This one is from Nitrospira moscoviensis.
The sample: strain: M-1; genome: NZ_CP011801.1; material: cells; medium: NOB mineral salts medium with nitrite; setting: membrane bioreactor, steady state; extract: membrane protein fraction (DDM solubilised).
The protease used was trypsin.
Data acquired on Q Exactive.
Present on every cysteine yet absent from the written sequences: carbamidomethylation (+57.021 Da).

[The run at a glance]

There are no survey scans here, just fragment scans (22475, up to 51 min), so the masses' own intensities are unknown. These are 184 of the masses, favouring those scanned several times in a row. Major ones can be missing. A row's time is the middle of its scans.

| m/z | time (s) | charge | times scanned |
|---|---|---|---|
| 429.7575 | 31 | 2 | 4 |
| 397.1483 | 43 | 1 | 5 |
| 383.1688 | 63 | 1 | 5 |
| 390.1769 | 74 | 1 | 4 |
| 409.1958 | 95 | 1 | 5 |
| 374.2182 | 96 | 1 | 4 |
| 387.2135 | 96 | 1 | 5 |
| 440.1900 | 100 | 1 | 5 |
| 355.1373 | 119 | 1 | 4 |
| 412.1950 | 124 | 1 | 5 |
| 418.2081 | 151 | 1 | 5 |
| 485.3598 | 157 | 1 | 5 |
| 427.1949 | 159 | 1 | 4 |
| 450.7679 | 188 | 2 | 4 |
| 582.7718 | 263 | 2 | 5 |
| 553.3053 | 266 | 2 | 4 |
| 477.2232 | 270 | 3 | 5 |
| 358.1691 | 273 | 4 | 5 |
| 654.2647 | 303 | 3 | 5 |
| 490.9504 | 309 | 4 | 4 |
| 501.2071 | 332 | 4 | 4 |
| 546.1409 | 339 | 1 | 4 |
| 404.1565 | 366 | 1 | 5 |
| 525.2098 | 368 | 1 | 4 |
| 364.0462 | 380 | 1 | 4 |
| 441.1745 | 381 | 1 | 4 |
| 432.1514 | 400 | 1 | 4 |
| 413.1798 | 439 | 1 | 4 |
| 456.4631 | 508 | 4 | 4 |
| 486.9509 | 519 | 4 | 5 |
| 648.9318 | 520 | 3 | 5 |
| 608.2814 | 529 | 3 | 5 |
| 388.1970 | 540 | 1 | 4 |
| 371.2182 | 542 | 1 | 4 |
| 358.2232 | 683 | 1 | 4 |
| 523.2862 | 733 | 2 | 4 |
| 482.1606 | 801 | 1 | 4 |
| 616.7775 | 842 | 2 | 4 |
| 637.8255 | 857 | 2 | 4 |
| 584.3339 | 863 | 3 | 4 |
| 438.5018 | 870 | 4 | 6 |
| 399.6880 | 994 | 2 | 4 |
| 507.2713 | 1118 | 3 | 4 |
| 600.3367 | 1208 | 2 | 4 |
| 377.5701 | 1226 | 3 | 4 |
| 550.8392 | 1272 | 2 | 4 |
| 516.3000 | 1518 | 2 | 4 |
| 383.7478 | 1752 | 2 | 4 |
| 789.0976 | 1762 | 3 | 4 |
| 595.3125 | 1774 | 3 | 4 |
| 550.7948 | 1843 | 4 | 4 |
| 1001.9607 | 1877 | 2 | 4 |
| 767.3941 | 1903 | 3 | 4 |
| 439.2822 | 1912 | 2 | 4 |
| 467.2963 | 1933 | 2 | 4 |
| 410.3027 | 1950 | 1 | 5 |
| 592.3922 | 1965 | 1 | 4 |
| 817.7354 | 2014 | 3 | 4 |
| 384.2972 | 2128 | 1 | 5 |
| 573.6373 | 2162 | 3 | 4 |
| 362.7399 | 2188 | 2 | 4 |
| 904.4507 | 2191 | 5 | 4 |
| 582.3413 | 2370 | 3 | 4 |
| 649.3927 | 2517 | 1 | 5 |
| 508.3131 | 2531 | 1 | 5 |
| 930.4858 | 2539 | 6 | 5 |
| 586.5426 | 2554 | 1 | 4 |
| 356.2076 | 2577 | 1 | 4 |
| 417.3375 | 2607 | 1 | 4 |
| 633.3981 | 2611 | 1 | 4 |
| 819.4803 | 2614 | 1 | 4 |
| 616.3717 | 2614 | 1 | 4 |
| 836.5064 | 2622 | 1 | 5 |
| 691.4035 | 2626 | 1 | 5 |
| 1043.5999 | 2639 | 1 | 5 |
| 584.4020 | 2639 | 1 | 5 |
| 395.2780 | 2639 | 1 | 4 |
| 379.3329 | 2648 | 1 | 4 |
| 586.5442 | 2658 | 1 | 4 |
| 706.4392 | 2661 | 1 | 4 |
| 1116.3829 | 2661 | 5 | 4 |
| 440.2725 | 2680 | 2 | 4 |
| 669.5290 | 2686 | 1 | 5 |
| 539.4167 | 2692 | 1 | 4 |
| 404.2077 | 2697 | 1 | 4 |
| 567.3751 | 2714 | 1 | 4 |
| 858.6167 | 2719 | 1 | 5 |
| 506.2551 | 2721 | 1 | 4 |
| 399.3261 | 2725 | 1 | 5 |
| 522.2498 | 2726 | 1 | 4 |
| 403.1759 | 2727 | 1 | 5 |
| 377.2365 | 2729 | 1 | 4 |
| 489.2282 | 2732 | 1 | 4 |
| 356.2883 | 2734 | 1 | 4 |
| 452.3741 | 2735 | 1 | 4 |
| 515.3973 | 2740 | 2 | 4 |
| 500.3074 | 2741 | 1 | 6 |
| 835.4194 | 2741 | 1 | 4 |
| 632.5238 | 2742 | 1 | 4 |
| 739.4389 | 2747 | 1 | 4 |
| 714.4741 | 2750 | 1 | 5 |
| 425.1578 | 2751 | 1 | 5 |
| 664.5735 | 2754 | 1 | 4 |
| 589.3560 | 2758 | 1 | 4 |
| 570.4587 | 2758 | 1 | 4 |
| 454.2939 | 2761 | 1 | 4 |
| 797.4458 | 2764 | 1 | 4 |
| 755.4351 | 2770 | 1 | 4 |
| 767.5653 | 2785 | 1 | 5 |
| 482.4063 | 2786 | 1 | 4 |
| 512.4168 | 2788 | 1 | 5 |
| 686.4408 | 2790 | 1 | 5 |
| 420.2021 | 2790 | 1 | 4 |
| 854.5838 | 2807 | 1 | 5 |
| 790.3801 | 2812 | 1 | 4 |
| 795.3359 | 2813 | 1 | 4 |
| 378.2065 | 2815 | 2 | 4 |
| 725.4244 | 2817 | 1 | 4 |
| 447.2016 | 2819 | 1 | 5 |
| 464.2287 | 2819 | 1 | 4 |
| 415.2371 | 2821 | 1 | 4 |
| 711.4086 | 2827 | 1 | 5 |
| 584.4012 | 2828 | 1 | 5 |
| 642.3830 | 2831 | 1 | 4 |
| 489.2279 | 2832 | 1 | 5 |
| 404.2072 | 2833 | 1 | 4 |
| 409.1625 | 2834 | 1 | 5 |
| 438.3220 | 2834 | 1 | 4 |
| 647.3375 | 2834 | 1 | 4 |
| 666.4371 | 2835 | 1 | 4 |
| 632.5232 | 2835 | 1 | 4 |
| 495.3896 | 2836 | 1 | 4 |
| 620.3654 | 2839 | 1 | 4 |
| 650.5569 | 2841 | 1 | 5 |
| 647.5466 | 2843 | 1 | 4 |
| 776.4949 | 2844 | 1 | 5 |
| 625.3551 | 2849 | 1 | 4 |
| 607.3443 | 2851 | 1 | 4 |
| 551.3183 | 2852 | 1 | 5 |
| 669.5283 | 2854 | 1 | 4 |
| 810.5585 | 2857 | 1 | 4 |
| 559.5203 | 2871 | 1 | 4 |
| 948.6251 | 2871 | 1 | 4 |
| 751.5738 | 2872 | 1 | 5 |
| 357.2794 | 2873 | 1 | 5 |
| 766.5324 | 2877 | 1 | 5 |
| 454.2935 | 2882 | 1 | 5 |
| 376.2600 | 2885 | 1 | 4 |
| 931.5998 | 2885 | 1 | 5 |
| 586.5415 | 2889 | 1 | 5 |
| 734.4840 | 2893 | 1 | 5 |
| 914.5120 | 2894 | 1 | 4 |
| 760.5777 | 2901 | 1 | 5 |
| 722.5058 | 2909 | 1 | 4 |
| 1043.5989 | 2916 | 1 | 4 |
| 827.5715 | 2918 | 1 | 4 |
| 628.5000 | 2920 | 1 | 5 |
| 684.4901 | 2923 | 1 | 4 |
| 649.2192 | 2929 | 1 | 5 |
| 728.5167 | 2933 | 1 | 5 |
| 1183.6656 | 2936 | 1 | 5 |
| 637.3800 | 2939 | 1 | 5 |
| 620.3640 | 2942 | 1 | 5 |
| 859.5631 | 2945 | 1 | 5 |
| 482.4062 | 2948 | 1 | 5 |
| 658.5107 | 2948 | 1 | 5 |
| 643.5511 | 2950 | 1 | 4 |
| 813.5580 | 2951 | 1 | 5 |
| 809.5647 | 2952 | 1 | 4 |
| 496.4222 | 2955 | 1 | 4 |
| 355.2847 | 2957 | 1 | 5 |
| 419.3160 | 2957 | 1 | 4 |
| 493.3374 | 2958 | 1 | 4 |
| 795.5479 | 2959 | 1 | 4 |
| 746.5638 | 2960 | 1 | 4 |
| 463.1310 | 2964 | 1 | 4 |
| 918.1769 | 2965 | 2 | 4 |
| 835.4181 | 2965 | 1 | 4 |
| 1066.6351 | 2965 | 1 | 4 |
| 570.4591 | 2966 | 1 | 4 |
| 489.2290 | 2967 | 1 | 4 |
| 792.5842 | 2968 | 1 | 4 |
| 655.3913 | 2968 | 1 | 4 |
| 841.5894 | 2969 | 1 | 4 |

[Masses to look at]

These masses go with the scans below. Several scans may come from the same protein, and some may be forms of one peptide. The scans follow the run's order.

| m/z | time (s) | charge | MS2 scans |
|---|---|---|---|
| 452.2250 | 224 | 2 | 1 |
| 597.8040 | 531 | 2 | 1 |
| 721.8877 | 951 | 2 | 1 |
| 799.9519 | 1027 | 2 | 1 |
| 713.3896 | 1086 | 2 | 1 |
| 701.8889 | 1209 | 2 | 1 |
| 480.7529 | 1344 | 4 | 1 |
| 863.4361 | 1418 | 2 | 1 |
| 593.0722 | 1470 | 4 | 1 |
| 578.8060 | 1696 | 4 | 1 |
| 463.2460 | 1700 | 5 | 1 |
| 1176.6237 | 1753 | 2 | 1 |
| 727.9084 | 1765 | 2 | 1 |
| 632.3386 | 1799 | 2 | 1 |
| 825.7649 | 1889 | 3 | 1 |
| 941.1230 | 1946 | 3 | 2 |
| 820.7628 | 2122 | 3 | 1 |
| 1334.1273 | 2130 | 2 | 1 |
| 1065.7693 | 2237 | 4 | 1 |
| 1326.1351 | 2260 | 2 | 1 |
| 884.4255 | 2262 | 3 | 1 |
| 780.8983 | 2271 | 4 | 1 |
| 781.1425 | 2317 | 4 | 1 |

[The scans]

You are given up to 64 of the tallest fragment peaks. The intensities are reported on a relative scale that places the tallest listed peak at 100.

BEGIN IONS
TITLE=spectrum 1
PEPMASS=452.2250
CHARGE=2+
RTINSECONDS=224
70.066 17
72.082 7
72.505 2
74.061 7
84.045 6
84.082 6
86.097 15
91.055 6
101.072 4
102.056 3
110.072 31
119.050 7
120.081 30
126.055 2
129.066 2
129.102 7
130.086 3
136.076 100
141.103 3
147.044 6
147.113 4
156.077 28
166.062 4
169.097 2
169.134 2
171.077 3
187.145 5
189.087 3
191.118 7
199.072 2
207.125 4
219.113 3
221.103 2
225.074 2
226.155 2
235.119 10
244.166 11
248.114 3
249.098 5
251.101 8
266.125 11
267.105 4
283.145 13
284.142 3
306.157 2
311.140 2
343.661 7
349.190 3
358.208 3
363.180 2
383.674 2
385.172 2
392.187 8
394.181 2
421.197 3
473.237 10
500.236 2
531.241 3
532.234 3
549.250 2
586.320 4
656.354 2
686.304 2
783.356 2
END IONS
Assigned peaks: 70.066 Imm-P, 74.061 Imm-T, 84.045 Imm-E-H2O, 84.082 Imm-K-NH3, 86.097 Imm-L/I, 102.056 a1, 129.102 y1-H2O, 130.086 y1-NH3, 147.113 y1, 189.087 a2, 199.072 b2-H2O, 226.155 y2-H2O, 244.166 y2, 358.208 y3, 473.237 y4, 586.320 y5
Likeliest peptide: ESTIDNPK, 0.99
From: Plastocyanin-like domain-containing protein (NITMOv2_3660, A0A0K2GHG0)

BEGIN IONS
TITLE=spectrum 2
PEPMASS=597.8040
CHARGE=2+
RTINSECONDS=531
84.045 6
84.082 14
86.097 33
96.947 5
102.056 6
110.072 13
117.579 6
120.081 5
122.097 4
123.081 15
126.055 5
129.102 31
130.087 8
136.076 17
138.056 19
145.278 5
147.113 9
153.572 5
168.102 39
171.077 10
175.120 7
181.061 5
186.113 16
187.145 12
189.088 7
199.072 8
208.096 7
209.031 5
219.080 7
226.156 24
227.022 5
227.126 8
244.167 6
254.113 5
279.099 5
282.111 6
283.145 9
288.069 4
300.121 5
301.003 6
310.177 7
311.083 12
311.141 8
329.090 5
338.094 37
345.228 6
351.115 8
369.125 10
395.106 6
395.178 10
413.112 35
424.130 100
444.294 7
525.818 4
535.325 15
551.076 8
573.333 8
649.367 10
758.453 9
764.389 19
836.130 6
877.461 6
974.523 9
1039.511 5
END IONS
Against scan 1, the neutral mass is about 291.16 Da heavier. Recurring here: that scan's y1. Moved by the same mass: scan 1's y2 to 535.325 (y4 here), y3 to 649.367 (y5 here), y4 to 764.389 (y6 here), y5 to 877.461 (y7 here).
Assigned peaks: 84.045 Imm-E-H2O, 84.082 Imm-K-NH3, 86.097 Imm-L/I, 102.056 a1, 129.102 y1-H2O, 130.087 y1-NH3, 136.076 Imm-Y, 147.113 y1, 189.088 a2, 199.072 b2-H2O, 300.121 b3-H2O, 310.177 y2, 535.325 y4, 649.367 y5, 764.389 y6, 877.461 y7
Likeliest peptide: ESTIDNPKYK, 0.99
From: Plastocyanin-like domain-containing protein (NITMOv2_3660, A0A0K2GHG0)

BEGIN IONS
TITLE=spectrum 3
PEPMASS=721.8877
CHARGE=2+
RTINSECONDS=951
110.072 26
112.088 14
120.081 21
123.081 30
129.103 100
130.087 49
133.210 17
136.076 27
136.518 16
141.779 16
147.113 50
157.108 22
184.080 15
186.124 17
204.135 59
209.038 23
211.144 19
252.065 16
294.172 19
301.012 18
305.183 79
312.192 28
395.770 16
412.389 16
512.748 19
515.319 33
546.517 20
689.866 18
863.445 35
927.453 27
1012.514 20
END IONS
Assigned peaks: 110.072 Imm-H, 112.088 Imm-R-NH3, 120.081 Imm-F, 129.103 y1-H2O, 130.087 y1-NH3, 147.113 y1, 186.124 y2-H2O, 204.135 y2, 211.144 int. PI, 294.172 b2, 305.183 y3, 312.192 int. PLT, 515.319 y5, 927.453 b7
Likeliest peptide: RHPIM(+15.99)FEPLTGK as its M+1 isotope, 0.99
From: Plastocyanin-like domain-containing protein (NITMOv2_3660, A0A0K2GHG0)

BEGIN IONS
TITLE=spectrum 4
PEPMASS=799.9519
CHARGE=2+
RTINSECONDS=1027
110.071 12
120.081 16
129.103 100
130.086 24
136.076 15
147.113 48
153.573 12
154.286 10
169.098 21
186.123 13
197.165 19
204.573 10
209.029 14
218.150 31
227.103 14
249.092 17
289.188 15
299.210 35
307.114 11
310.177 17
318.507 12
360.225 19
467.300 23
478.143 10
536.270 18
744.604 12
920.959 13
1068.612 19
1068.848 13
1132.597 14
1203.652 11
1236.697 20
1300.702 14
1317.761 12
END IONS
Assigned peaks: 129.103 y1-H2O, 130.086 y1-NH3, 147.113 y1, 169.098 b2-NH3, 186.123 b2, 218.150 y2, 289.188 y3, 299.210 b3, 360.225 y4, 467.300 b5, 1068.612 y11-CH4SO, 1132.597 y11, 1203.652 y12, 1236.697 y13-CH4SO, 1300.702 y13, 1317.761 b14-CH4SO
Likeliest peptide: KGLPAPM(+15.99)NTVLTAAAK, 0.99
From: Plastocyanin-like domain-containing protein (NITMOv2_3660, A0A0K2GHG0)

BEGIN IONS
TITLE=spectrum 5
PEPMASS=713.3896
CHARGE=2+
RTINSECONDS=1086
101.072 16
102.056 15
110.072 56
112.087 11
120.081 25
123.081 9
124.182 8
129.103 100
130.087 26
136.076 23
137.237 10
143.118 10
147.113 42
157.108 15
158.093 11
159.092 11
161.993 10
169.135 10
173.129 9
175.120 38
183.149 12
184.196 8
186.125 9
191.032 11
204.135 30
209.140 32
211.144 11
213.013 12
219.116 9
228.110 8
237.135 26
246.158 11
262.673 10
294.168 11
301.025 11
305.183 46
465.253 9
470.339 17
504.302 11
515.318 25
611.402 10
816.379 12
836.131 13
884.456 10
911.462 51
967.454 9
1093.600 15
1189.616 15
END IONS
Assigned peaks: 102.056 Imm-E, 110.072 Imm-H, 112.087 Imm-R-NH3, 120.081 Imm-F, 129.103 y1-H2O, 130.087 y1-NH3, 147.113 y1, 186.125 y2-H2O, 204.135 y2, 294.168 b2, 305.183 y3, 504.302 b4, 515.318 y5, 911.462 b7
Likeliest peptide: RHPIMFEPLTGK, 0.99
From: Plastocyanin-like domain-containing protein (NITMOv2_3660, A0A0K2GHG0)

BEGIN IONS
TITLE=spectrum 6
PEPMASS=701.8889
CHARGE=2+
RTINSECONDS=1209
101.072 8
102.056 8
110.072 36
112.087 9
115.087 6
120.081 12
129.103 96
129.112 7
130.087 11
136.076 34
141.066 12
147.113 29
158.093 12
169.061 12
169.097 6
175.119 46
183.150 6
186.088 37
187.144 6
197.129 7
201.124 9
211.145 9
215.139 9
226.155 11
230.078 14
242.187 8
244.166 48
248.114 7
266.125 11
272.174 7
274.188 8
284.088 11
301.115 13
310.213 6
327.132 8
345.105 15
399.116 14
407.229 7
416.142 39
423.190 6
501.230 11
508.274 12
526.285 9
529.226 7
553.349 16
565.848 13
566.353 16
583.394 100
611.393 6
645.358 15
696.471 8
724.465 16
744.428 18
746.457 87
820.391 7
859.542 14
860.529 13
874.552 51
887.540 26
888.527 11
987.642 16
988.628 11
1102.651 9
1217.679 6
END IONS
Assigned peaks: 112.087 Imm-R-NH3, 129.112 Imm-R, 136.076 Imm-Y, 158.093 a2, 169.061 b2-NH3, 175.119 y1, 183.150 int. PL-CO, 186.088 b2, 211.145 int. PL, 230.078 int. ND, 242.187 int. LK, 274.188 y2, 284.088 b3-NH3, 301.115 b3, 310.213 int. PLV, 345.105 int. NDD, 399.116 b4-NH3, 416.142 b4, 501.230 a5, 529.226 b5, 583.394 y5, 746.457 y6, 820.391 b7, 874.552 y7, 987.642 y8
Likeliest peptide: ANDDLKYPLVVR, 0.99
From: Plastocyanin-like domain-containing protein (NITMOv2_3660, A0A0K2GHG0)

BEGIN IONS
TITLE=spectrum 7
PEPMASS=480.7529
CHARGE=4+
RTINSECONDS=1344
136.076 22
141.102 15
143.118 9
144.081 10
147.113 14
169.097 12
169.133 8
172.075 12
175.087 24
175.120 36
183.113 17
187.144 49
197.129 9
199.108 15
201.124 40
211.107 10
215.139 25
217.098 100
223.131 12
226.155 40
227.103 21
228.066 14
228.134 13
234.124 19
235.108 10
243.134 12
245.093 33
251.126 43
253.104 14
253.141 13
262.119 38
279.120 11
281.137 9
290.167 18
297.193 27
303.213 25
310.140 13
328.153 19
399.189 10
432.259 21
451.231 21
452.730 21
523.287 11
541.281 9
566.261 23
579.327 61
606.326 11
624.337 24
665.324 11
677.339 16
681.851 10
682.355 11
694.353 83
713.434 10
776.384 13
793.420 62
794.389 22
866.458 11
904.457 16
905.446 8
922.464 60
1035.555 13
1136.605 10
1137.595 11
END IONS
Assigned peaks: 147.113 y1, 234.124 a2, 245.093 b2-NH3, 262.119 b2, 290.167 y4(2+), 297.193 int. PKA, 303.213 y2, 310.140 int. PET-H2O, 328.153 int. PET, 399.189 int. APET, 432.259 y3, 452.730 y7-H2O(2+), 523.287 int. PKAPE, 541.281 b5-NH3, 579.327 y4, 624.337 int. PKAPET, 681.851 y11(2+), 682.355 y11(2+) M+1, 694.353 y5, 793.420 y6, 904.457 y7-H2O, 905.446 y7-NH3, 922.464 y7, 1035.555 y8, 1136.605 y9
Likeliest peptide: FNPKAPETIEVDFERK, 0.99
From: Plastocyanin-like domain-containing protein (NITMOv2_3660, A0A0K2GHG0)

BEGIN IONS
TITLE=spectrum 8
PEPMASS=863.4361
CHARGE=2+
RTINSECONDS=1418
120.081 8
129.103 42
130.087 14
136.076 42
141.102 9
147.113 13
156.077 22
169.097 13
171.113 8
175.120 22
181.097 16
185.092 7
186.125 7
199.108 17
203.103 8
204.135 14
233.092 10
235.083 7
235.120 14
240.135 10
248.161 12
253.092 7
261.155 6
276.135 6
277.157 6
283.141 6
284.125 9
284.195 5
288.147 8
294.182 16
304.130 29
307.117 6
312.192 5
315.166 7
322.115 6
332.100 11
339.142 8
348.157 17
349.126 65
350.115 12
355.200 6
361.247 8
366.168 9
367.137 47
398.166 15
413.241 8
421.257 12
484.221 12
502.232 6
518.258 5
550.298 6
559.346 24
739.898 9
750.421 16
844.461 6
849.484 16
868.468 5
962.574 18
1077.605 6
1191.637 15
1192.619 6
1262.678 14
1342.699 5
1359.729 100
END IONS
Assigned peaks: 120.081 Imm-F, 141.102 int. PA-CO, 169.097 int. PA, 175.120 y1, 235.120 int. HP, 253.092 int. DH, 283.141 int. PAN, 339.142 a3, 349.126 b3-H2O, 350.115 b3-NH3, 367.137 b3, 398.166 int. PAND, 421.257 y3, 550.298 y4, 739.898 y13-H2O(2+), 750.421 y6, 849.484 y7, 962.574 y8, 1077.605 y9, 1191.637 y10, 1262.678 y11, 1342.699 y12-NH3, 1359.729 y12
Likeliest peptide: NDHPANDIVTVEFVR, 0.99
From: Plastocyanin-like domain-containing protein (NITMOv2_3660, A0A0K2GHG0)

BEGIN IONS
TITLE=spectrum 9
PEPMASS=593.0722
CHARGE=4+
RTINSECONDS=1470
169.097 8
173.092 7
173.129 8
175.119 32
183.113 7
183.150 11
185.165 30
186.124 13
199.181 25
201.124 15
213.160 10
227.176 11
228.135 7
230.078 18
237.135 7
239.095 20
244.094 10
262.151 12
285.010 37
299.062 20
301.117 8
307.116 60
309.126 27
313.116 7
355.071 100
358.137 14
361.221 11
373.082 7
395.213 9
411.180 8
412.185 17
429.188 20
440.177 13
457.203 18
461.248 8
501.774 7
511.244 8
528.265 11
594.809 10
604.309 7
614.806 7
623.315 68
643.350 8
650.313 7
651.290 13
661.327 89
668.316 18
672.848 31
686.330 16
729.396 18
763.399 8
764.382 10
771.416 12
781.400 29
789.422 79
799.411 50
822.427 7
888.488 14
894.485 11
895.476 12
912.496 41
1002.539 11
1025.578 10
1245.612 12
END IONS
Assigned peaks: 175.119 y1, 185.165 int. LV-CO, 186.124 int. KG, 199.181 int. LI-CO, 213.160 int. LV, 227.176 int. LI, 228.135 int. VGA, 230.078 int. DN, 237.135 int. HV, 244.094 int. NE, 262.151 y2, 301.117 int. ADN, 358.137 int. GADN, 361.221 y3, 395.213 y7(2+), 411.180 b3-H2O, 429.188 b3, 501.774 y9(2+), 528.265 b4, 594.809 y11(2+), 604.309 y5, 614.806 y12-NH3(2+), 623.315 y12(2+), 661.327 y6, 668.316 b6-H2O, 672.848 y13(2+), 686.330 b6, 729.396 y14(2+), 771.416 y7-H2O, 781.400 b7-H2O, 789.422 y7, 799.411 b7, 888.488 y8, 894.485 b8-H2O, 895.476 b8-NH3, 912.496 b8, 1002.539 y9, 1025.578 b9, 1245.612 y12
Likeliest peptide: QYHVGTLILVGADNVKGNEVSR, 0.99
From: Plastocyanin-like domain-containing protein (NITMOv2_3660, A0A0K2GHG0)

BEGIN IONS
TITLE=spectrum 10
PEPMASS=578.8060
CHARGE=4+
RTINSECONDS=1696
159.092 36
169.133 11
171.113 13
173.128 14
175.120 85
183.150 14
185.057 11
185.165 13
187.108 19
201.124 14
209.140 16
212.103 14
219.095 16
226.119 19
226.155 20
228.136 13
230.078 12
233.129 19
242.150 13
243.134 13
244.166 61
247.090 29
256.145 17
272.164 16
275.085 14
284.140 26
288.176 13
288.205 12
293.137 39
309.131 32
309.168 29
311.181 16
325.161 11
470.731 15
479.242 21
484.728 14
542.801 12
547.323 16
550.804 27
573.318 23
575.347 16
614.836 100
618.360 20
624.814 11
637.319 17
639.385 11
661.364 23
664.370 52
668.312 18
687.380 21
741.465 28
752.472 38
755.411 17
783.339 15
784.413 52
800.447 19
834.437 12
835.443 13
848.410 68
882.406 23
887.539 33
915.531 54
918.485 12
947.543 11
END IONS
Assigned peaks: 159.092 Imm-W, 175.120 y1, 226.119 int. GAP, 228.136 int. VGA, 288.176 y4(2+), 484.728 b8-NH3(2+), 550.804 y8(2+), 573.318 b5-CH4SO, 575.347 y4, 614.836 y10(2+), 637.319 b5, 664.370 y11(2+), 784.413 b7-CH4SO, 800.447 y6-NH3, 848.410 b7
Likeliest peptide: RVM(+15.99)FSPNHVGAPWLEMIRR, 0.90
From: Plastocyanin-like domain-containing protein (NITMOv2_3660, A0A0K2GHG0)

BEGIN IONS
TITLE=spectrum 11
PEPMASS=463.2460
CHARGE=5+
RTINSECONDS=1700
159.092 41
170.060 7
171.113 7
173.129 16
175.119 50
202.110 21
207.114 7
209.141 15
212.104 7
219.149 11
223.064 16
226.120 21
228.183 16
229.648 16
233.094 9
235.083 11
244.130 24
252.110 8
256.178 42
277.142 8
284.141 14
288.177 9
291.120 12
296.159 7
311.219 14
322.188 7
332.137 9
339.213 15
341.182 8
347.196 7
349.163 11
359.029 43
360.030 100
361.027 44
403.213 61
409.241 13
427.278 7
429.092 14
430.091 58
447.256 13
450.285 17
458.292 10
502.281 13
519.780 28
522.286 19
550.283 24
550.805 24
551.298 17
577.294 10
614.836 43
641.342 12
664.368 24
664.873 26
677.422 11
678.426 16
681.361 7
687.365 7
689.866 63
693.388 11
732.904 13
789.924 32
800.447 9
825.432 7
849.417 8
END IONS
The same neutral mass as scan 10, at another charge and at about the same time. Recurring here: scan 10's y1, y4(2+), y8(2+), y10(2+) and y11(2+).
Assigned peaks: 159.092 Imm-W, 175.119 y1, 202.110 b3(2+), 226.120 int. GAP, 228.183 a2, 256.178 b2, 288.177 y4(2+), 339.213 b3-CH4SO, 349.163 int. PNH, 403.213 b3, 409.241 y6(2+), 427.278 y3-NH3, 502.281 y7(2+), 522.286 a4, 550.283 b4, 550.805 y8(2+), 614.836 y10(2+), 664.368 y11(2+), 664.873 y11(2+) M+1, 687.365 y5-NH3, 732.904 y12(2+), 789.924 y13(2+), 800.447 y6-NH3
Likeliest peptide: RVM(+15.99)FSPNHVGAPWLEMIRR, 0.99
From: Plastocyanin-like domain-containing protein (NITMOv2_3660, A0A0K2GHG0)

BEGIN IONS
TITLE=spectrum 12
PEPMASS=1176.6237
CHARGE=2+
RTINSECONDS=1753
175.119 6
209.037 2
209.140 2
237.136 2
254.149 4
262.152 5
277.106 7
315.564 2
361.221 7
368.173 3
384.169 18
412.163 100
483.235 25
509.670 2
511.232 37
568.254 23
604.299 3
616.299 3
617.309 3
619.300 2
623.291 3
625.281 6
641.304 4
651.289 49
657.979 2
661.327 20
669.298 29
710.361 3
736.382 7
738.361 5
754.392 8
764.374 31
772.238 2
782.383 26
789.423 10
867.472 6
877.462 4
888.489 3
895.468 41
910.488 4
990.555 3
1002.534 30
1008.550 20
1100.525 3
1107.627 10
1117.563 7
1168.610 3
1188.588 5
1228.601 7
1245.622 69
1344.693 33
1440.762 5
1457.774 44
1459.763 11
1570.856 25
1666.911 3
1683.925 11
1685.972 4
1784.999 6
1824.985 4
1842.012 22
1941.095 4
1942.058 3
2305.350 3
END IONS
Against scan 9, the neutral mass is about 17.03 Da lighter. Recurring here: scan 9's y2, y3, y5, y6, y7, y8, y9 and y12. Moved by the same mass: scan 9's b3 to 412.163, b4 to 511.232, b6 to 669.298, b7 to 782.383, b8 to 895.468.
Assigned peaks: 175.119 y1, 209.140 int. HV-CO, 237.136 int. HV, 262.152 y2, 361.221 y3, 384.169 a3, 412.163 b3, 483.235 a4, 511.232 b4, 568.254 b5, 604.299 y5, 641.304 a6, 651.289 b6-H2O, 661.327 y6, 669.298 b6, 754.392 a7, 764.374 b7-H2O, 782.383 b7, 789.423 y7, 867.472 a8, 877.462 b8-H2O, 888.489 y8, 895.468 b8, 990.555 b9-H2O, 1002.534 y9, 1008.550 b9, 1100.525 y10-NH3, 1107.627 b10, 1117.563 y10, 1188.588 y11, 1228.601 y12-NH3, 1245.622 y12, 1344.693 y13, 1440.762 y14-NH3, 1457.774 y14, 1570.856 y15, 1666.911 y16-NH3, 1683.925 y16, 1784.999 y17, 1824.985 y18-NH3, 1842.012 y18, 1941.095 y19
Likeliest peptide: (-17.03)-QYHVGTLILVGADNVKGNEVSR, 0.99
From: Plastocyanin-like domain-containing protein (NITMOv2_3660, A0A0K2GHG0)

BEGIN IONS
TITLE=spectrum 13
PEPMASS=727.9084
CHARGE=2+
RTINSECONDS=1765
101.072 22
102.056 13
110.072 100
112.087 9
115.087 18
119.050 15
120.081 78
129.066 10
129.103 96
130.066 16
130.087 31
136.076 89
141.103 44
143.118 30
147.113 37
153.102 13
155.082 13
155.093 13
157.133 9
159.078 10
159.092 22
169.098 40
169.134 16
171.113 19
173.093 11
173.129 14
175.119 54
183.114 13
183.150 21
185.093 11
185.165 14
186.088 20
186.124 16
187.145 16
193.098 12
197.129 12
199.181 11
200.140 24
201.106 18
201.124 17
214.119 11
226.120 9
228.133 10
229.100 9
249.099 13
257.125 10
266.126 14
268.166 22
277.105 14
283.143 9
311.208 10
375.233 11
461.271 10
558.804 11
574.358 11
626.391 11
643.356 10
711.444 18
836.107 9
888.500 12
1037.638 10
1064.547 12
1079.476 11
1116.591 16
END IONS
Assigned peaks: 129.103 y1-H2O, 130.087 y1-NH3, 143.118 a2, 147.113 y1, 153.102 b2-H2O, 171.113 b2, 200.140 y2-H2O, 201.124 y2-NH3, 268.166 b3, 461.271 y5, 558.804 y11(2+), 574.358 y6, 888.500 y9, 1116.591 y11
Likeliest peptide: GLPAPMNTVLTAAAK, 0.99
From: Plastocyanin-like domain-containing protein (NITMOv2_3660, A0A0K2GHG0)

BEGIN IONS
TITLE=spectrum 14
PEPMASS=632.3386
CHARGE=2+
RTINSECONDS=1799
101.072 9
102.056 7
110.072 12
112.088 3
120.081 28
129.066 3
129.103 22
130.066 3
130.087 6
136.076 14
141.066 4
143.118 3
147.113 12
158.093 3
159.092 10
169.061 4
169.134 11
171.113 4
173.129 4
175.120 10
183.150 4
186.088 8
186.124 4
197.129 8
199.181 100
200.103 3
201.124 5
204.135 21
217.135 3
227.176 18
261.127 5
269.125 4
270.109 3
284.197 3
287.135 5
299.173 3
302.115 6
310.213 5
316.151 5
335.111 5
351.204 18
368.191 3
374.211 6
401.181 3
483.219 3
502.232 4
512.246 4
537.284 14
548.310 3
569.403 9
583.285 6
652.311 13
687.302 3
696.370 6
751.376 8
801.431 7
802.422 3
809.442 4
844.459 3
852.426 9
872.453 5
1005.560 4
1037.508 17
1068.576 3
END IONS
Assigned peaks: 101.072 Imm-Q, 120.081 Imm-F, 129.103 y1-H2O, 130.087 y1-NH3, 143.118 int. IG-CO, 147.113 y1, 158.093 int. GQ-CO, 159.092 Imm-W, 171.113 int. IG, 173.129 int. TV-CO, 186.088 int. GQ, 186.124 y2-H2O, 199.181 a2, 201.124 int. TV, 204.135 y2, 227.176 b2, 269.125 int. GQT-H2O, 284.197 b3, 287.135 int. GQT, 299.173 int. IGQ, 302.115 int. DW, 316.151 int. TVD, 351.204 y3, 401.181 int. VDW, 502.232 int. TVDW, 537.284 y4, 652.311 y5, 751.376 y6, 852.426 y7, 1037.508 y9
Likeliest peptide: LIGQTVDWFGK, 0.90
From: Plastocyanin-like domain-containing protein (NITMOv2_3660, A0A0K2GHG0)

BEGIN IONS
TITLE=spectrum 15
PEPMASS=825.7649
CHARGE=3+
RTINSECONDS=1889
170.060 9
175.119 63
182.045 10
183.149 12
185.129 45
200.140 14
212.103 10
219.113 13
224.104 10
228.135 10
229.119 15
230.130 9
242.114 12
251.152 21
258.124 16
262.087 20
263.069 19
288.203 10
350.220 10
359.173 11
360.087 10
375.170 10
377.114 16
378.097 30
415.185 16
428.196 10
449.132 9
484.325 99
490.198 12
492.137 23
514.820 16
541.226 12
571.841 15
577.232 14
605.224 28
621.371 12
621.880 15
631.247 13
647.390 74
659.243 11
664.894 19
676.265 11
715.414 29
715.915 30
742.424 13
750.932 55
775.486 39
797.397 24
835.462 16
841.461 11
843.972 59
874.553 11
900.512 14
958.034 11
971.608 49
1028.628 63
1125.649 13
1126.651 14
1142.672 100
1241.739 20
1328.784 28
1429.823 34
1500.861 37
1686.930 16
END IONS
Assigned peaks: 175.119 y1, 185.129 b2, 200.140 int. NL-CO, 228.135 int. NL, 229.119 int. ID, 230.130 int. WA-CO, 258.124 int. WA, 262.087 int. M(+15.99)N, 263.069 int. DM(+15.99), 288.203 y2, 359.173 int. WAT, 375.170 int. M(+15.99)NL, 377.114 int. DM(+15.99)N, 378.097 int. DDM(+15.99), 415.185 b4, 484.325 y4, 490.198 int. DM(+15.99)NL, 492.137 int. DDM(+15.99)N, 514.820 y9(2+), 571.841 y10(2+), 621.371 y11(2+), 647.390 y5, 659.243 b6-NH3, 664.894 y12(2+), 676.265 b6, 715.414 y13(2+), 715.915 y13(2+) M+1, 742.424 y14-NH3(2+), 750.932 y14(2+), 775.486 y6, 835.462 y15-NH3(2+), 843.972 y15(2+), 874.553 y7, 900.512 y16(2+), 971.608 y8, 1028.628 y9, 1125.649 y10-NH3, 1126.651 y10-NH3 M+1, 1142.672 y10, 1241.739 y11, 1328.784 y12, 1429.823 y13, 1500.861 y14, 1686.930 y15
Likeliest peptide: AIDDM(+15.99)NLWATSVNGPVKYPVIR, 0.99
From: Plastocyanin-like domain-containing protein (NITMOv2_3660, A0A0K2GHG0)

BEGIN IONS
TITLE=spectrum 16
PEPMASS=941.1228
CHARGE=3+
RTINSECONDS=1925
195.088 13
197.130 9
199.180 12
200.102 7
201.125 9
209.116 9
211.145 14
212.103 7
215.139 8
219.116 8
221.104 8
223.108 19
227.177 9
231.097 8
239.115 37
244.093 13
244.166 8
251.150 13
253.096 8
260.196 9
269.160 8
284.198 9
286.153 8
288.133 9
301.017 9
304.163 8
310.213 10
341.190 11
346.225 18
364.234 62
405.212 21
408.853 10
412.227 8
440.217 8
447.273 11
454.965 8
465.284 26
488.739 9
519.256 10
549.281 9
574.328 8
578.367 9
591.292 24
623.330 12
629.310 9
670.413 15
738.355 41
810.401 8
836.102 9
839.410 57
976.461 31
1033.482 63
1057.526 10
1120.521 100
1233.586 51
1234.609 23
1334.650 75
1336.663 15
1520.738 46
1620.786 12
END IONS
Assigned peaks: 195.088 int. GH, 197.130 int. TL-H2O, 199.180 a2, 201.125 int. LS, 215.139 int. TL, 221.104 int. HT-H2O, 227.177 b2, 231.097 int. TE, 239.115 int. HT, 244.093 int. NE, 251.150 int. LH, 286.153 y2-H2O, 288.133 int. WT, 304.163 y2, 346.225 b3-H2O, 364.234 b3, 405.212 y3, 447.273 b4-H2O, 465.284 b4, 488.739 y7(2+), 519.256 b9-H2O(2+), 578.367 b5, 591.292 y4, 738.355 y5, 810.401 y13(2+), 839.410 y6, 976.461 y7, 1033.482 y8, 1120.521 y9, 1233.586 y10, 1334.650 y11, 1520.738 y12
Likeliest peptide: LLHTLM(+15.99)NESM(+15.99)VWTLSGHTFWTER, 0.99
From: Plastocyanin-like domain-containing protein (NITMOv2_3660, A0A0K2GHG0)

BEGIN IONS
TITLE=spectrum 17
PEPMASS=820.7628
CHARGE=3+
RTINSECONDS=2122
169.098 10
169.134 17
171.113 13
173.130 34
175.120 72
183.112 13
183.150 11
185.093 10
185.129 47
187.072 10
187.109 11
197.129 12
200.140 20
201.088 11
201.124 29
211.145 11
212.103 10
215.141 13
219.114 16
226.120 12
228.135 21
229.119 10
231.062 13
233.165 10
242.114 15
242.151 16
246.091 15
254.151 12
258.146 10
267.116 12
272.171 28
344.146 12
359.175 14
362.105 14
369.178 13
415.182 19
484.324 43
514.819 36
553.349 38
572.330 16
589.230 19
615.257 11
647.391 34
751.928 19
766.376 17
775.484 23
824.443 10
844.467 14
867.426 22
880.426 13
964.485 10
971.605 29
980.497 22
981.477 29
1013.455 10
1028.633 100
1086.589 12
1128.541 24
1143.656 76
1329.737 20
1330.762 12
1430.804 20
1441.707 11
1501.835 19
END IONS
Against scan 15, the neutral mass is about 15.01 Da lighter. The peaks in common include that scan's b4, y1, y4, y5, y6, y8, y9 and y9(2+).
Assigned peaks: 169.098 int. SV-H2O, 169.134 int. PV-CO, 175.120 y1, 185.129 b2, 187.109 int. SV, 197.129 int. PV, 200.140 int. NL-CO, 201.124 int. ID-CO, 228.135 int. NL, 229.119 int. ID, 231.062 int. DD, 246.091 int. MN, 254.151 int. GPV, 344.146 int. IDD, 359.175 int. MNL, 362.105 int. DDM, 369.178 int. VN(+0.98)GP, 415.182 b4, 484.324 y4, 514.819 y9(2+), 572.330 y10(2+), 647.391 y5, 775.484 y6, 844.467 y15(2+), 971.605 y8, 1013.455 b9-NH3, 1028.633 y9, 1143.656 y10, 1329.737 y12, 1430.804 y13, 1501.835 y14
Likeliest peptide: AIDDMNLWATSVN(+0.98)GPVKYPVIR, 0.99
From: Plastocyanin-like domain-containing protein (NITMOv2_3660, A0A0K2GHG0)

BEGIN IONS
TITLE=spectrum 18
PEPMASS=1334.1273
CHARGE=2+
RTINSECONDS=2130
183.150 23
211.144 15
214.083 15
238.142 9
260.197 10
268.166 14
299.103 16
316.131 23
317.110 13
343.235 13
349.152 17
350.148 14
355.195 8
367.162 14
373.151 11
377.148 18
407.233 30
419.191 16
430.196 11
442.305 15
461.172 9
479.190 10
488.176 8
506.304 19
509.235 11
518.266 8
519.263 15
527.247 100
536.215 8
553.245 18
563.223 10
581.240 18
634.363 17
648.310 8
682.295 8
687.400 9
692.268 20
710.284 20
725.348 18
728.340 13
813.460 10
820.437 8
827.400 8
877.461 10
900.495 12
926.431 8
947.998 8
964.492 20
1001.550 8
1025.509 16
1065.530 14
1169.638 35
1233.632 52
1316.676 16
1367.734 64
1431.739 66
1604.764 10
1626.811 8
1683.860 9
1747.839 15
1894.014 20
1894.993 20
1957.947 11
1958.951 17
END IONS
Assigned peaks: 214.083 b3-H2O, 260.197 y2, 268.166 int. PLG, 317.110 int. GSGD, 343.235 y3-CH4SO, 377.148 b4-H2O, 407.233 y3, 442.305 y4-CH4SO, 479.190 int. YWE, 506.304 y4, 527.247 int. PLGSGD, 553.245 a5, 563.223 b5-H2O, 581.240 b5, 634.363 y5, 692.268 b6-H2O, 710.284 b6, 813.460 y7-CH4SO, 820.437 y6, 877.461 y7, 900.495 y8-CH4SO, 964.492 y8, 1001.550 y9-CH4SO, 1065.530 y9, 1169.638 y11-CH4SO, 1233.632 y11, 1316.676 y12-H2O, 1367.734 y13-CH4SO, 1431.739 y13, 1626.811 y16-CH4SO, 1747.839 y17, 1957.947 y19, 1958.951 y19 M+1
Likeliest peptide: GSSYWEPLGSGDPTPATSGWQVM(+15.99)IK, 0.99
From: Plastocyanin-like domain-containing protein (NITMOv2_3660, A0A0K2GHG0)

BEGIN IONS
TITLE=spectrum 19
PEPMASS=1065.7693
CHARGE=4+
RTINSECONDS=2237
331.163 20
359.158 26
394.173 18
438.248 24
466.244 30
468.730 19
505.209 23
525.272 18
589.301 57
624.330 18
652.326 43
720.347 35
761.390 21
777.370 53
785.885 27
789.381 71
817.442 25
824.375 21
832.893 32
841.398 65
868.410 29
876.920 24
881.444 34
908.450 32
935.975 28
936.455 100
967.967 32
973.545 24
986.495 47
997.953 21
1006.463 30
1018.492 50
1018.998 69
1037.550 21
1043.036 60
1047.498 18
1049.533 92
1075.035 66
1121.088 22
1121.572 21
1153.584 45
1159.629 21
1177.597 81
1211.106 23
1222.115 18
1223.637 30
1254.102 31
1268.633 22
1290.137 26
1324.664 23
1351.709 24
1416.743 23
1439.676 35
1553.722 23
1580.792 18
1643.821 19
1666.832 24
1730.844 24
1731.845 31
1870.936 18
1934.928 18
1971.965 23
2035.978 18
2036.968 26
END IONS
Assigned peaks: 359.158 int. SDGV, 438.248 a4, 466.244 b4, 468.730 b7(2+), 505.209 int. QFDN, 525.272 b8(2+), 589.301 b9(2+), 624.330 a5, 652.326 b5, 720.347 b11(2+), 761.390 a6, 777.370 b12(2+), 789.381 b6, 817.442 y7-CH4SO, 832.893 b13-NH3(2+), 841.398 b13(2+), 868.410 b14-NH3(2+), 876.920 b14(2+), 881.444 y7, 908.450 a7, 935.975 y16-CH4SO(2+), 936.455 b7, 967.967 y16(2+), 973.545 y8-CH4SO, 986.495 y17-CH4SO(2+), 997.953 b17-NH3(2+), 1006.463 b17(2+), 1018.492 y17(2+), 1018.998 y17(2+) M+1, 1037.550 y8, 1043.036 y18-CH4SO(2+), 1049.533 b8, 1075.035 y18(2+), 1177.597 b9, 1222.115 y22-CH4SO(2+), 1223.637 y10, 1254.102 y22(2+), 1324.664 b10, 1351.709 y11, 1416.743 y12-CH4SO, 1439.676 b11, 1553.722 b12, 1643.821 y13, 1730.844 y14, 1731.845 y14 M+1, 1870.936 y16-CH4SO, 1934.928 y16, 2035.978 y17, 2036.968 y17 M+1
Likeliest peptide: INTHWHFLQFDNQASDGVITGFSYEQSVRPFTM(+15.99)LEK as its M+1 isotope, 0.99
From: Plastocyanin-like domain-containing protein (NITMOv2_3660, A0A0K2GHG0)

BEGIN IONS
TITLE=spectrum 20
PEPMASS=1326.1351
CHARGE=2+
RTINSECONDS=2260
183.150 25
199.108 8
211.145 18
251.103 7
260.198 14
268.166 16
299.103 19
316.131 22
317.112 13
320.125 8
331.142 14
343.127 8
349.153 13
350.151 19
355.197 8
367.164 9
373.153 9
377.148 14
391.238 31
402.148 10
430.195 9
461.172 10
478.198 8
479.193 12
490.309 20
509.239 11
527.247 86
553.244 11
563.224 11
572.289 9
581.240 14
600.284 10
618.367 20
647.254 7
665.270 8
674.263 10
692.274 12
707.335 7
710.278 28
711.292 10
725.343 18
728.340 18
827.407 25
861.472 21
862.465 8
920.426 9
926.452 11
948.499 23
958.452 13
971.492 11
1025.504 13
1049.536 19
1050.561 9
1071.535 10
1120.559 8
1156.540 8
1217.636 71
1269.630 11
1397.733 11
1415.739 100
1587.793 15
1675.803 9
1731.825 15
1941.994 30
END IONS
Relative to scan 18, the neutral mass is about 15.98 Da lighter. The peaks in common include scan 18's b5, b6 and y2. Shifted by that mass: scan 18's y3 to 391.238, y4 to 490.309, y5 to 618.367, y7 to 861.472, y8 to 948.499.
Assigned peaks: 183.150 int. PL-CO, 199.108 int. PT, 211.145 int. PL, 251.103 int. SY, 260.198 y2, 268.166 int. PLG, 316.131 int. WE, 317.112 int. GSGD, 331.142 int. SGW, 350.151 int. YW, 355.197 int. PLGS, 377.148 b4-H2O, 391.238 y3, 479.193 int. YWE, 490.309 y4, 527.247 int. PLGSGD, 553.244 a5, 563.224 b5-H2O, 581.240 b5, 618.367 y5, 692.274 b6-H2O, 710.278 b6, 861.472 y7, 920.426 b8, 948.499 y8, 971.492 y19(2+), 1049.536 y9, 1120.559 y21-NH3(2+), 1217.636 y11, 1397.733 y13-H2O, 1415.739 y13, 1587.793 y15, 1731.825 y17, 1941.994 y19
Likeliest peptide: GSSYWEPLGSGDPTPATSGWQVMIK, 0.99
From: Plastocyanin-like domain-containing protein (NITMOv2_3660, A0A0K2GHG0)

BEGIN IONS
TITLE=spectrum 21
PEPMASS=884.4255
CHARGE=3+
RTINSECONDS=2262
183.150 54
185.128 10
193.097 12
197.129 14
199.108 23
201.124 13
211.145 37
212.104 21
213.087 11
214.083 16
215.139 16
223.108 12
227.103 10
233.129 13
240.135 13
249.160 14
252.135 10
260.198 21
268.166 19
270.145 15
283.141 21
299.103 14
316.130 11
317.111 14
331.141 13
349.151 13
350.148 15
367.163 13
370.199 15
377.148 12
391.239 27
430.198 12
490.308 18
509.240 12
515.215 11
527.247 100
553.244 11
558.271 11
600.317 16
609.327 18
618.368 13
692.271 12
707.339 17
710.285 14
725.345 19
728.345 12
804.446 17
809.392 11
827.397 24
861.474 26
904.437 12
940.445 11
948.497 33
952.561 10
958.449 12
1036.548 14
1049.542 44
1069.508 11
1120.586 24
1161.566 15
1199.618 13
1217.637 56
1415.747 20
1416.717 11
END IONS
Same neutral mass as scan 20, at another charge and at about the same time. The peaks in common include scan 20's y3, y4, y5, y7, y8, y9, y11 and y13.
Assigned peaks: 214.083 b3-H2O, 252.135 int. TPA-H2O, 260.198 y2, 268.166 int. PLG, 270.145 int. TPA, 317.111 int. GSGD, 331.141 int. SGW, 377.148 b4-H2O, 391.239 y3, 490.308 y4, 527.247 int. PLGSGD, 600.317 y11-H2O(2+), 609.327 y11(2+), 618.368 y5, 692.271 b6-H2O, 710.285 b6, 804.446 y6, 861.474 y7, 948.497 y8, 1049.542 y9, 1120.586 y10, 1199.618 y11-H2O, 1217.637 y11, 1415.747 y13
Likeliest peptide: GSSYWEPLGSGDPTPATSGWQVMIK, 0.99
From: Plastocyanin-like domain-containing protein (NITMOv2_3660, A0A0K2GHG0)

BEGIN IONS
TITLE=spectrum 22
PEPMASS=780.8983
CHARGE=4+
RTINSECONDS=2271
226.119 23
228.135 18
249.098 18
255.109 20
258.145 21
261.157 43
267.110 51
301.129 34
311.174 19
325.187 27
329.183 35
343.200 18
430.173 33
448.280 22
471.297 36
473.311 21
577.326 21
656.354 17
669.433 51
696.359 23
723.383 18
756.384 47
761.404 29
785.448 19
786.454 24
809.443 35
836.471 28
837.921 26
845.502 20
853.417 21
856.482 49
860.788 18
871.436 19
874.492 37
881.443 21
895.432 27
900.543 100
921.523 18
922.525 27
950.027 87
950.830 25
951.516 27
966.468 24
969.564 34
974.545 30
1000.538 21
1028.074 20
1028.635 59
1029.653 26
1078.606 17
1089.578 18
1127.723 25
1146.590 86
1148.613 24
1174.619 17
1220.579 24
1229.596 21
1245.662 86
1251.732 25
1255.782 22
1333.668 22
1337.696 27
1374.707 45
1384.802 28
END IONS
Assigned peaks: 255.109 b3-H2O, 261.157 y2, 325.187 int. PLN, 430.173 int. YHE, 471.297 y4, 473.311 int. FVLI, 756.384 y13(2+), 837.921 y14(2+), 845.502 y7, 974.545 y8, 1000.538 y17(2+), 1089.578 y9, 1146.590 y10, 1220.579 b11, 1245.662 y11, 1333.668 b12, 1374.707 y12
Likeliest peptide: NGTGPDFREFVLIYHEVGDEAFRPLNK, 0.99
From: Plastocyanin-like domain-containing protein (NITMOv2_3660, A0A0K2GHG0)

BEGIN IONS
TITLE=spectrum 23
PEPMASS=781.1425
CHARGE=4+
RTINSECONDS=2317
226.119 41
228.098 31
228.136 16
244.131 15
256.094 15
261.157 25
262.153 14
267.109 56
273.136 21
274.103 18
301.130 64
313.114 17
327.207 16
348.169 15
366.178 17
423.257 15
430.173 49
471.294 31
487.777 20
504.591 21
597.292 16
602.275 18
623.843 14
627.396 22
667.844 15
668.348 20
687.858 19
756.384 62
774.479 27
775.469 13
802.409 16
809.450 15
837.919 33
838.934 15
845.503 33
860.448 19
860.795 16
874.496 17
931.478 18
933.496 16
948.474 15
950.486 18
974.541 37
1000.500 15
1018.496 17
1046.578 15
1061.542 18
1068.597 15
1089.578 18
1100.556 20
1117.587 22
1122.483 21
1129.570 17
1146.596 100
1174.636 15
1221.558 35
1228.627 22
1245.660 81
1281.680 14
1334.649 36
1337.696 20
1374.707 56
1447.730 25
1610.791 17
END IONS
Compared with scan 22, the neutral mass is about 0.98 Da heavier. Shared peaks include scan 22's y7, y8, y9, y10, y11, y12, y13(2+) and y14(2+). Shifted by that mass: scan 22's b11 to 1221.558, b12 to 1334.649.
Assigned peaks: 228.136 int. LN, 244.131 y2-NH3, 256.094 b3-H2O, 261.157 y2, 267.109 int. HE, 273.136 int. YH-CO, 274.103 b3, 301.130 int. YH, 313.114 b4-H2O, 348.169 int. HEV-H2O, 366.178 int. HEV, 423.257 y7(2+), 430.173 int. YHE, 471.294 y4, 487.777 y8(2+), 504.591 y13(3+), 602.275 b11-H2O(2+), 627.396 y5, 687.858 y12(2+), 756.384 y13(2+), 837.919 y14(2+), 845.503 y7, 860.448 y21(3+), 974.541 y8, 1089.578 y9, 1122.483 b10, 1129.570 y10-NH3, 1146.596 y10, 1221.558 b11, 1228.627 y11-NH3, 1245.660 y11, 1281.680 y21-NH3(2+), 1334.649 b12, 1374.707 y12, 1447.730 b13, 1610.791 b14
Likeliest peptide: N(+0.98)GTGPDFREFVLIYHEVGDEAFRPLNK, 0.95
From: Plastocyanin-like domain-containing protein (NITMOv2_3660, A0A0K2GHG0)

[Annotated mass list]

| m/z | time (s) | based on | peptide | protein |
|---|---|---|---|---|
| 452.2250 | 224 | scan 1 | ESTIDNPK | Plastocyanin-like domain-containing protein (A0A0K2GHG0) |
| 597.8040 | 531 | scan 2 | ESTIDNPKYK | Plastocyanin-like domain-containing protein (A0A0K2GHG0) |
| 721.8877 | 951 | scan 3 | RHPIM(+15.99)FEPLTGK as its M+1 isotope | Plastocyanin-like domain-containing protein (A0A0K2GHG0) |
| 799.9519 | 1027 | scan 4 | KGLPAPM(+15.99)NTVLTAAAK | Plastocyanin-like domain-containing protein (A0A0K2GHG0) |
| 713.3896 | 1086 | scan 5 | RHPIMFEPLTGK | Plastocyanin-like domain-containing protein (A0A0K2GHG0) |
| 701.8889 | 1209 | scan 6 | ANDDLKYPLVVR | Plastocyanin-like domain-containing protein (A0A0K2GHG0) |
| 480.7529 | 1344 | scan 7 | FNPKAPETIEVDFERK | Plastocyanin-like domain-containing protein (A0A0K2GHG0) |
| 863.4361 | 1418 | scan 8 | NDHPANDIVTVEFVR | Plastocyanin-like domain-containing protein (A0A0K2GHG0) |
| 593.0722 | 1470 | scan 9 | QYHVGTLILVGADNVKGNEVSR | Plastocyanin-like domain-containing protein (A0A0K2GHG0) |
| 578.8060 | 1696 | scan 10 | RVM(+15.99)FSPNHVGAPWLEMIRR | Plastocyanin-like domain-containing protein (A0A0K2GHG0) |
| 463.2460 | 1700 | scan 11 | RVM(+15.99)FSPNHVGAPWLEMIRR | Plastocyanin-like domain-containing protein (A0A0K2GHG0) |
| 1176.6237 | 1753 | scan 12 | (-17.03)-QYHVGTLILVGADNVKGNEVSR | Plastocyanin-like domain-containing protein (A0A0K2GHG0) |
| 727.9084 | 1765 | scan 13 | GLPAPMNTVLTAAAK | Plastocyanin-like domain-containing protein (A0A0K2GHG0) |
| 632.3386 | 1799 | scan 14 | LIGQTVDWFGK | Plastocyanin-like domain-containing protein (A0A0K2GHG0) |
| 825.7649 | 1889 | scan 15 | AIDDM(+15.99)NLWATSVNGPVKYPVIR | Plastocyanin-like domain-containing protein (A0A0K2GHG0) |
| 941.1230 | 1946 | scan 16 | LLHTLM(+15.99)NESM(+15.99)VWTLSGHTFWTER | Plastocyanin-like domain-containing protein (A0A0K2GHG0) |
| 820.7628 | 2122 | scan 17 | AIDDMNLWATSVN(+0.98)GPVKYPVIR | Plastocyanin-like domain-containing protein (A0A0K2GHG0) |
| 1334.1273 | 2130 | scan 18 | GSSYWEPLGSGDPTPATSGWQVM(+15.99)IK | Plastocyanin-like domain-containing protein (A0A0K2GHG0) |
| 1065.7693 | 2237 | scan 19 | INTHWHFLQFDNQASDGVITGFSYEQSVRPFTM(+15.99)LEK as its M+1 isotope | Plastocyanin-like domain-containing protein (A0A0K2GHG0) |
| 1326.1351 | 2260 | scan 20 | GSSYWEPLGSGDPTPATSGWQVMIK | Plastocyanin-like domain-containing protein (A0A0K2GHG0) |
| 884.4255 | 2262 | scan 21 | GSSYWEPLGSGDPTPATSGWQVMIK | Plastocyanin-like domain-containing protein (A0A0K2GHG0) |
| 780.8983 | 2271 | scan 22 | NGTGPDFREFVLIYHEVGDEAFRPLNK | Plastocyanin-like domain-containing protein (A0A0K2GHG0) |
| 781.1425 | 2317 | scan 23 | N(+0.98)GTGPDFREFVLIYHEVGDEAFRPLNK | Plastocyanin-like domain-containing protein (A0A0K2GHG0) |

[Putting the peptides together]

- Scans 1, 2, 3, 4, 5, 6, 7, 8, 9, 10, 11, 12, 13, 14, 15, 16, 17, 18, 19, 20, 21, 22 and 23: 16 peptides of Plastocyanin-like domain-containing protein (NITMOv2_3660, A0A0K2GHG0). These scans cover residues 304-355, 456-477, 568-578, 645-654, 661-672, 685-703, 774-785, 813-848, 852-867, 880-901, 918-932, 1115-1137 and 1242-1257 of its 1614 residues.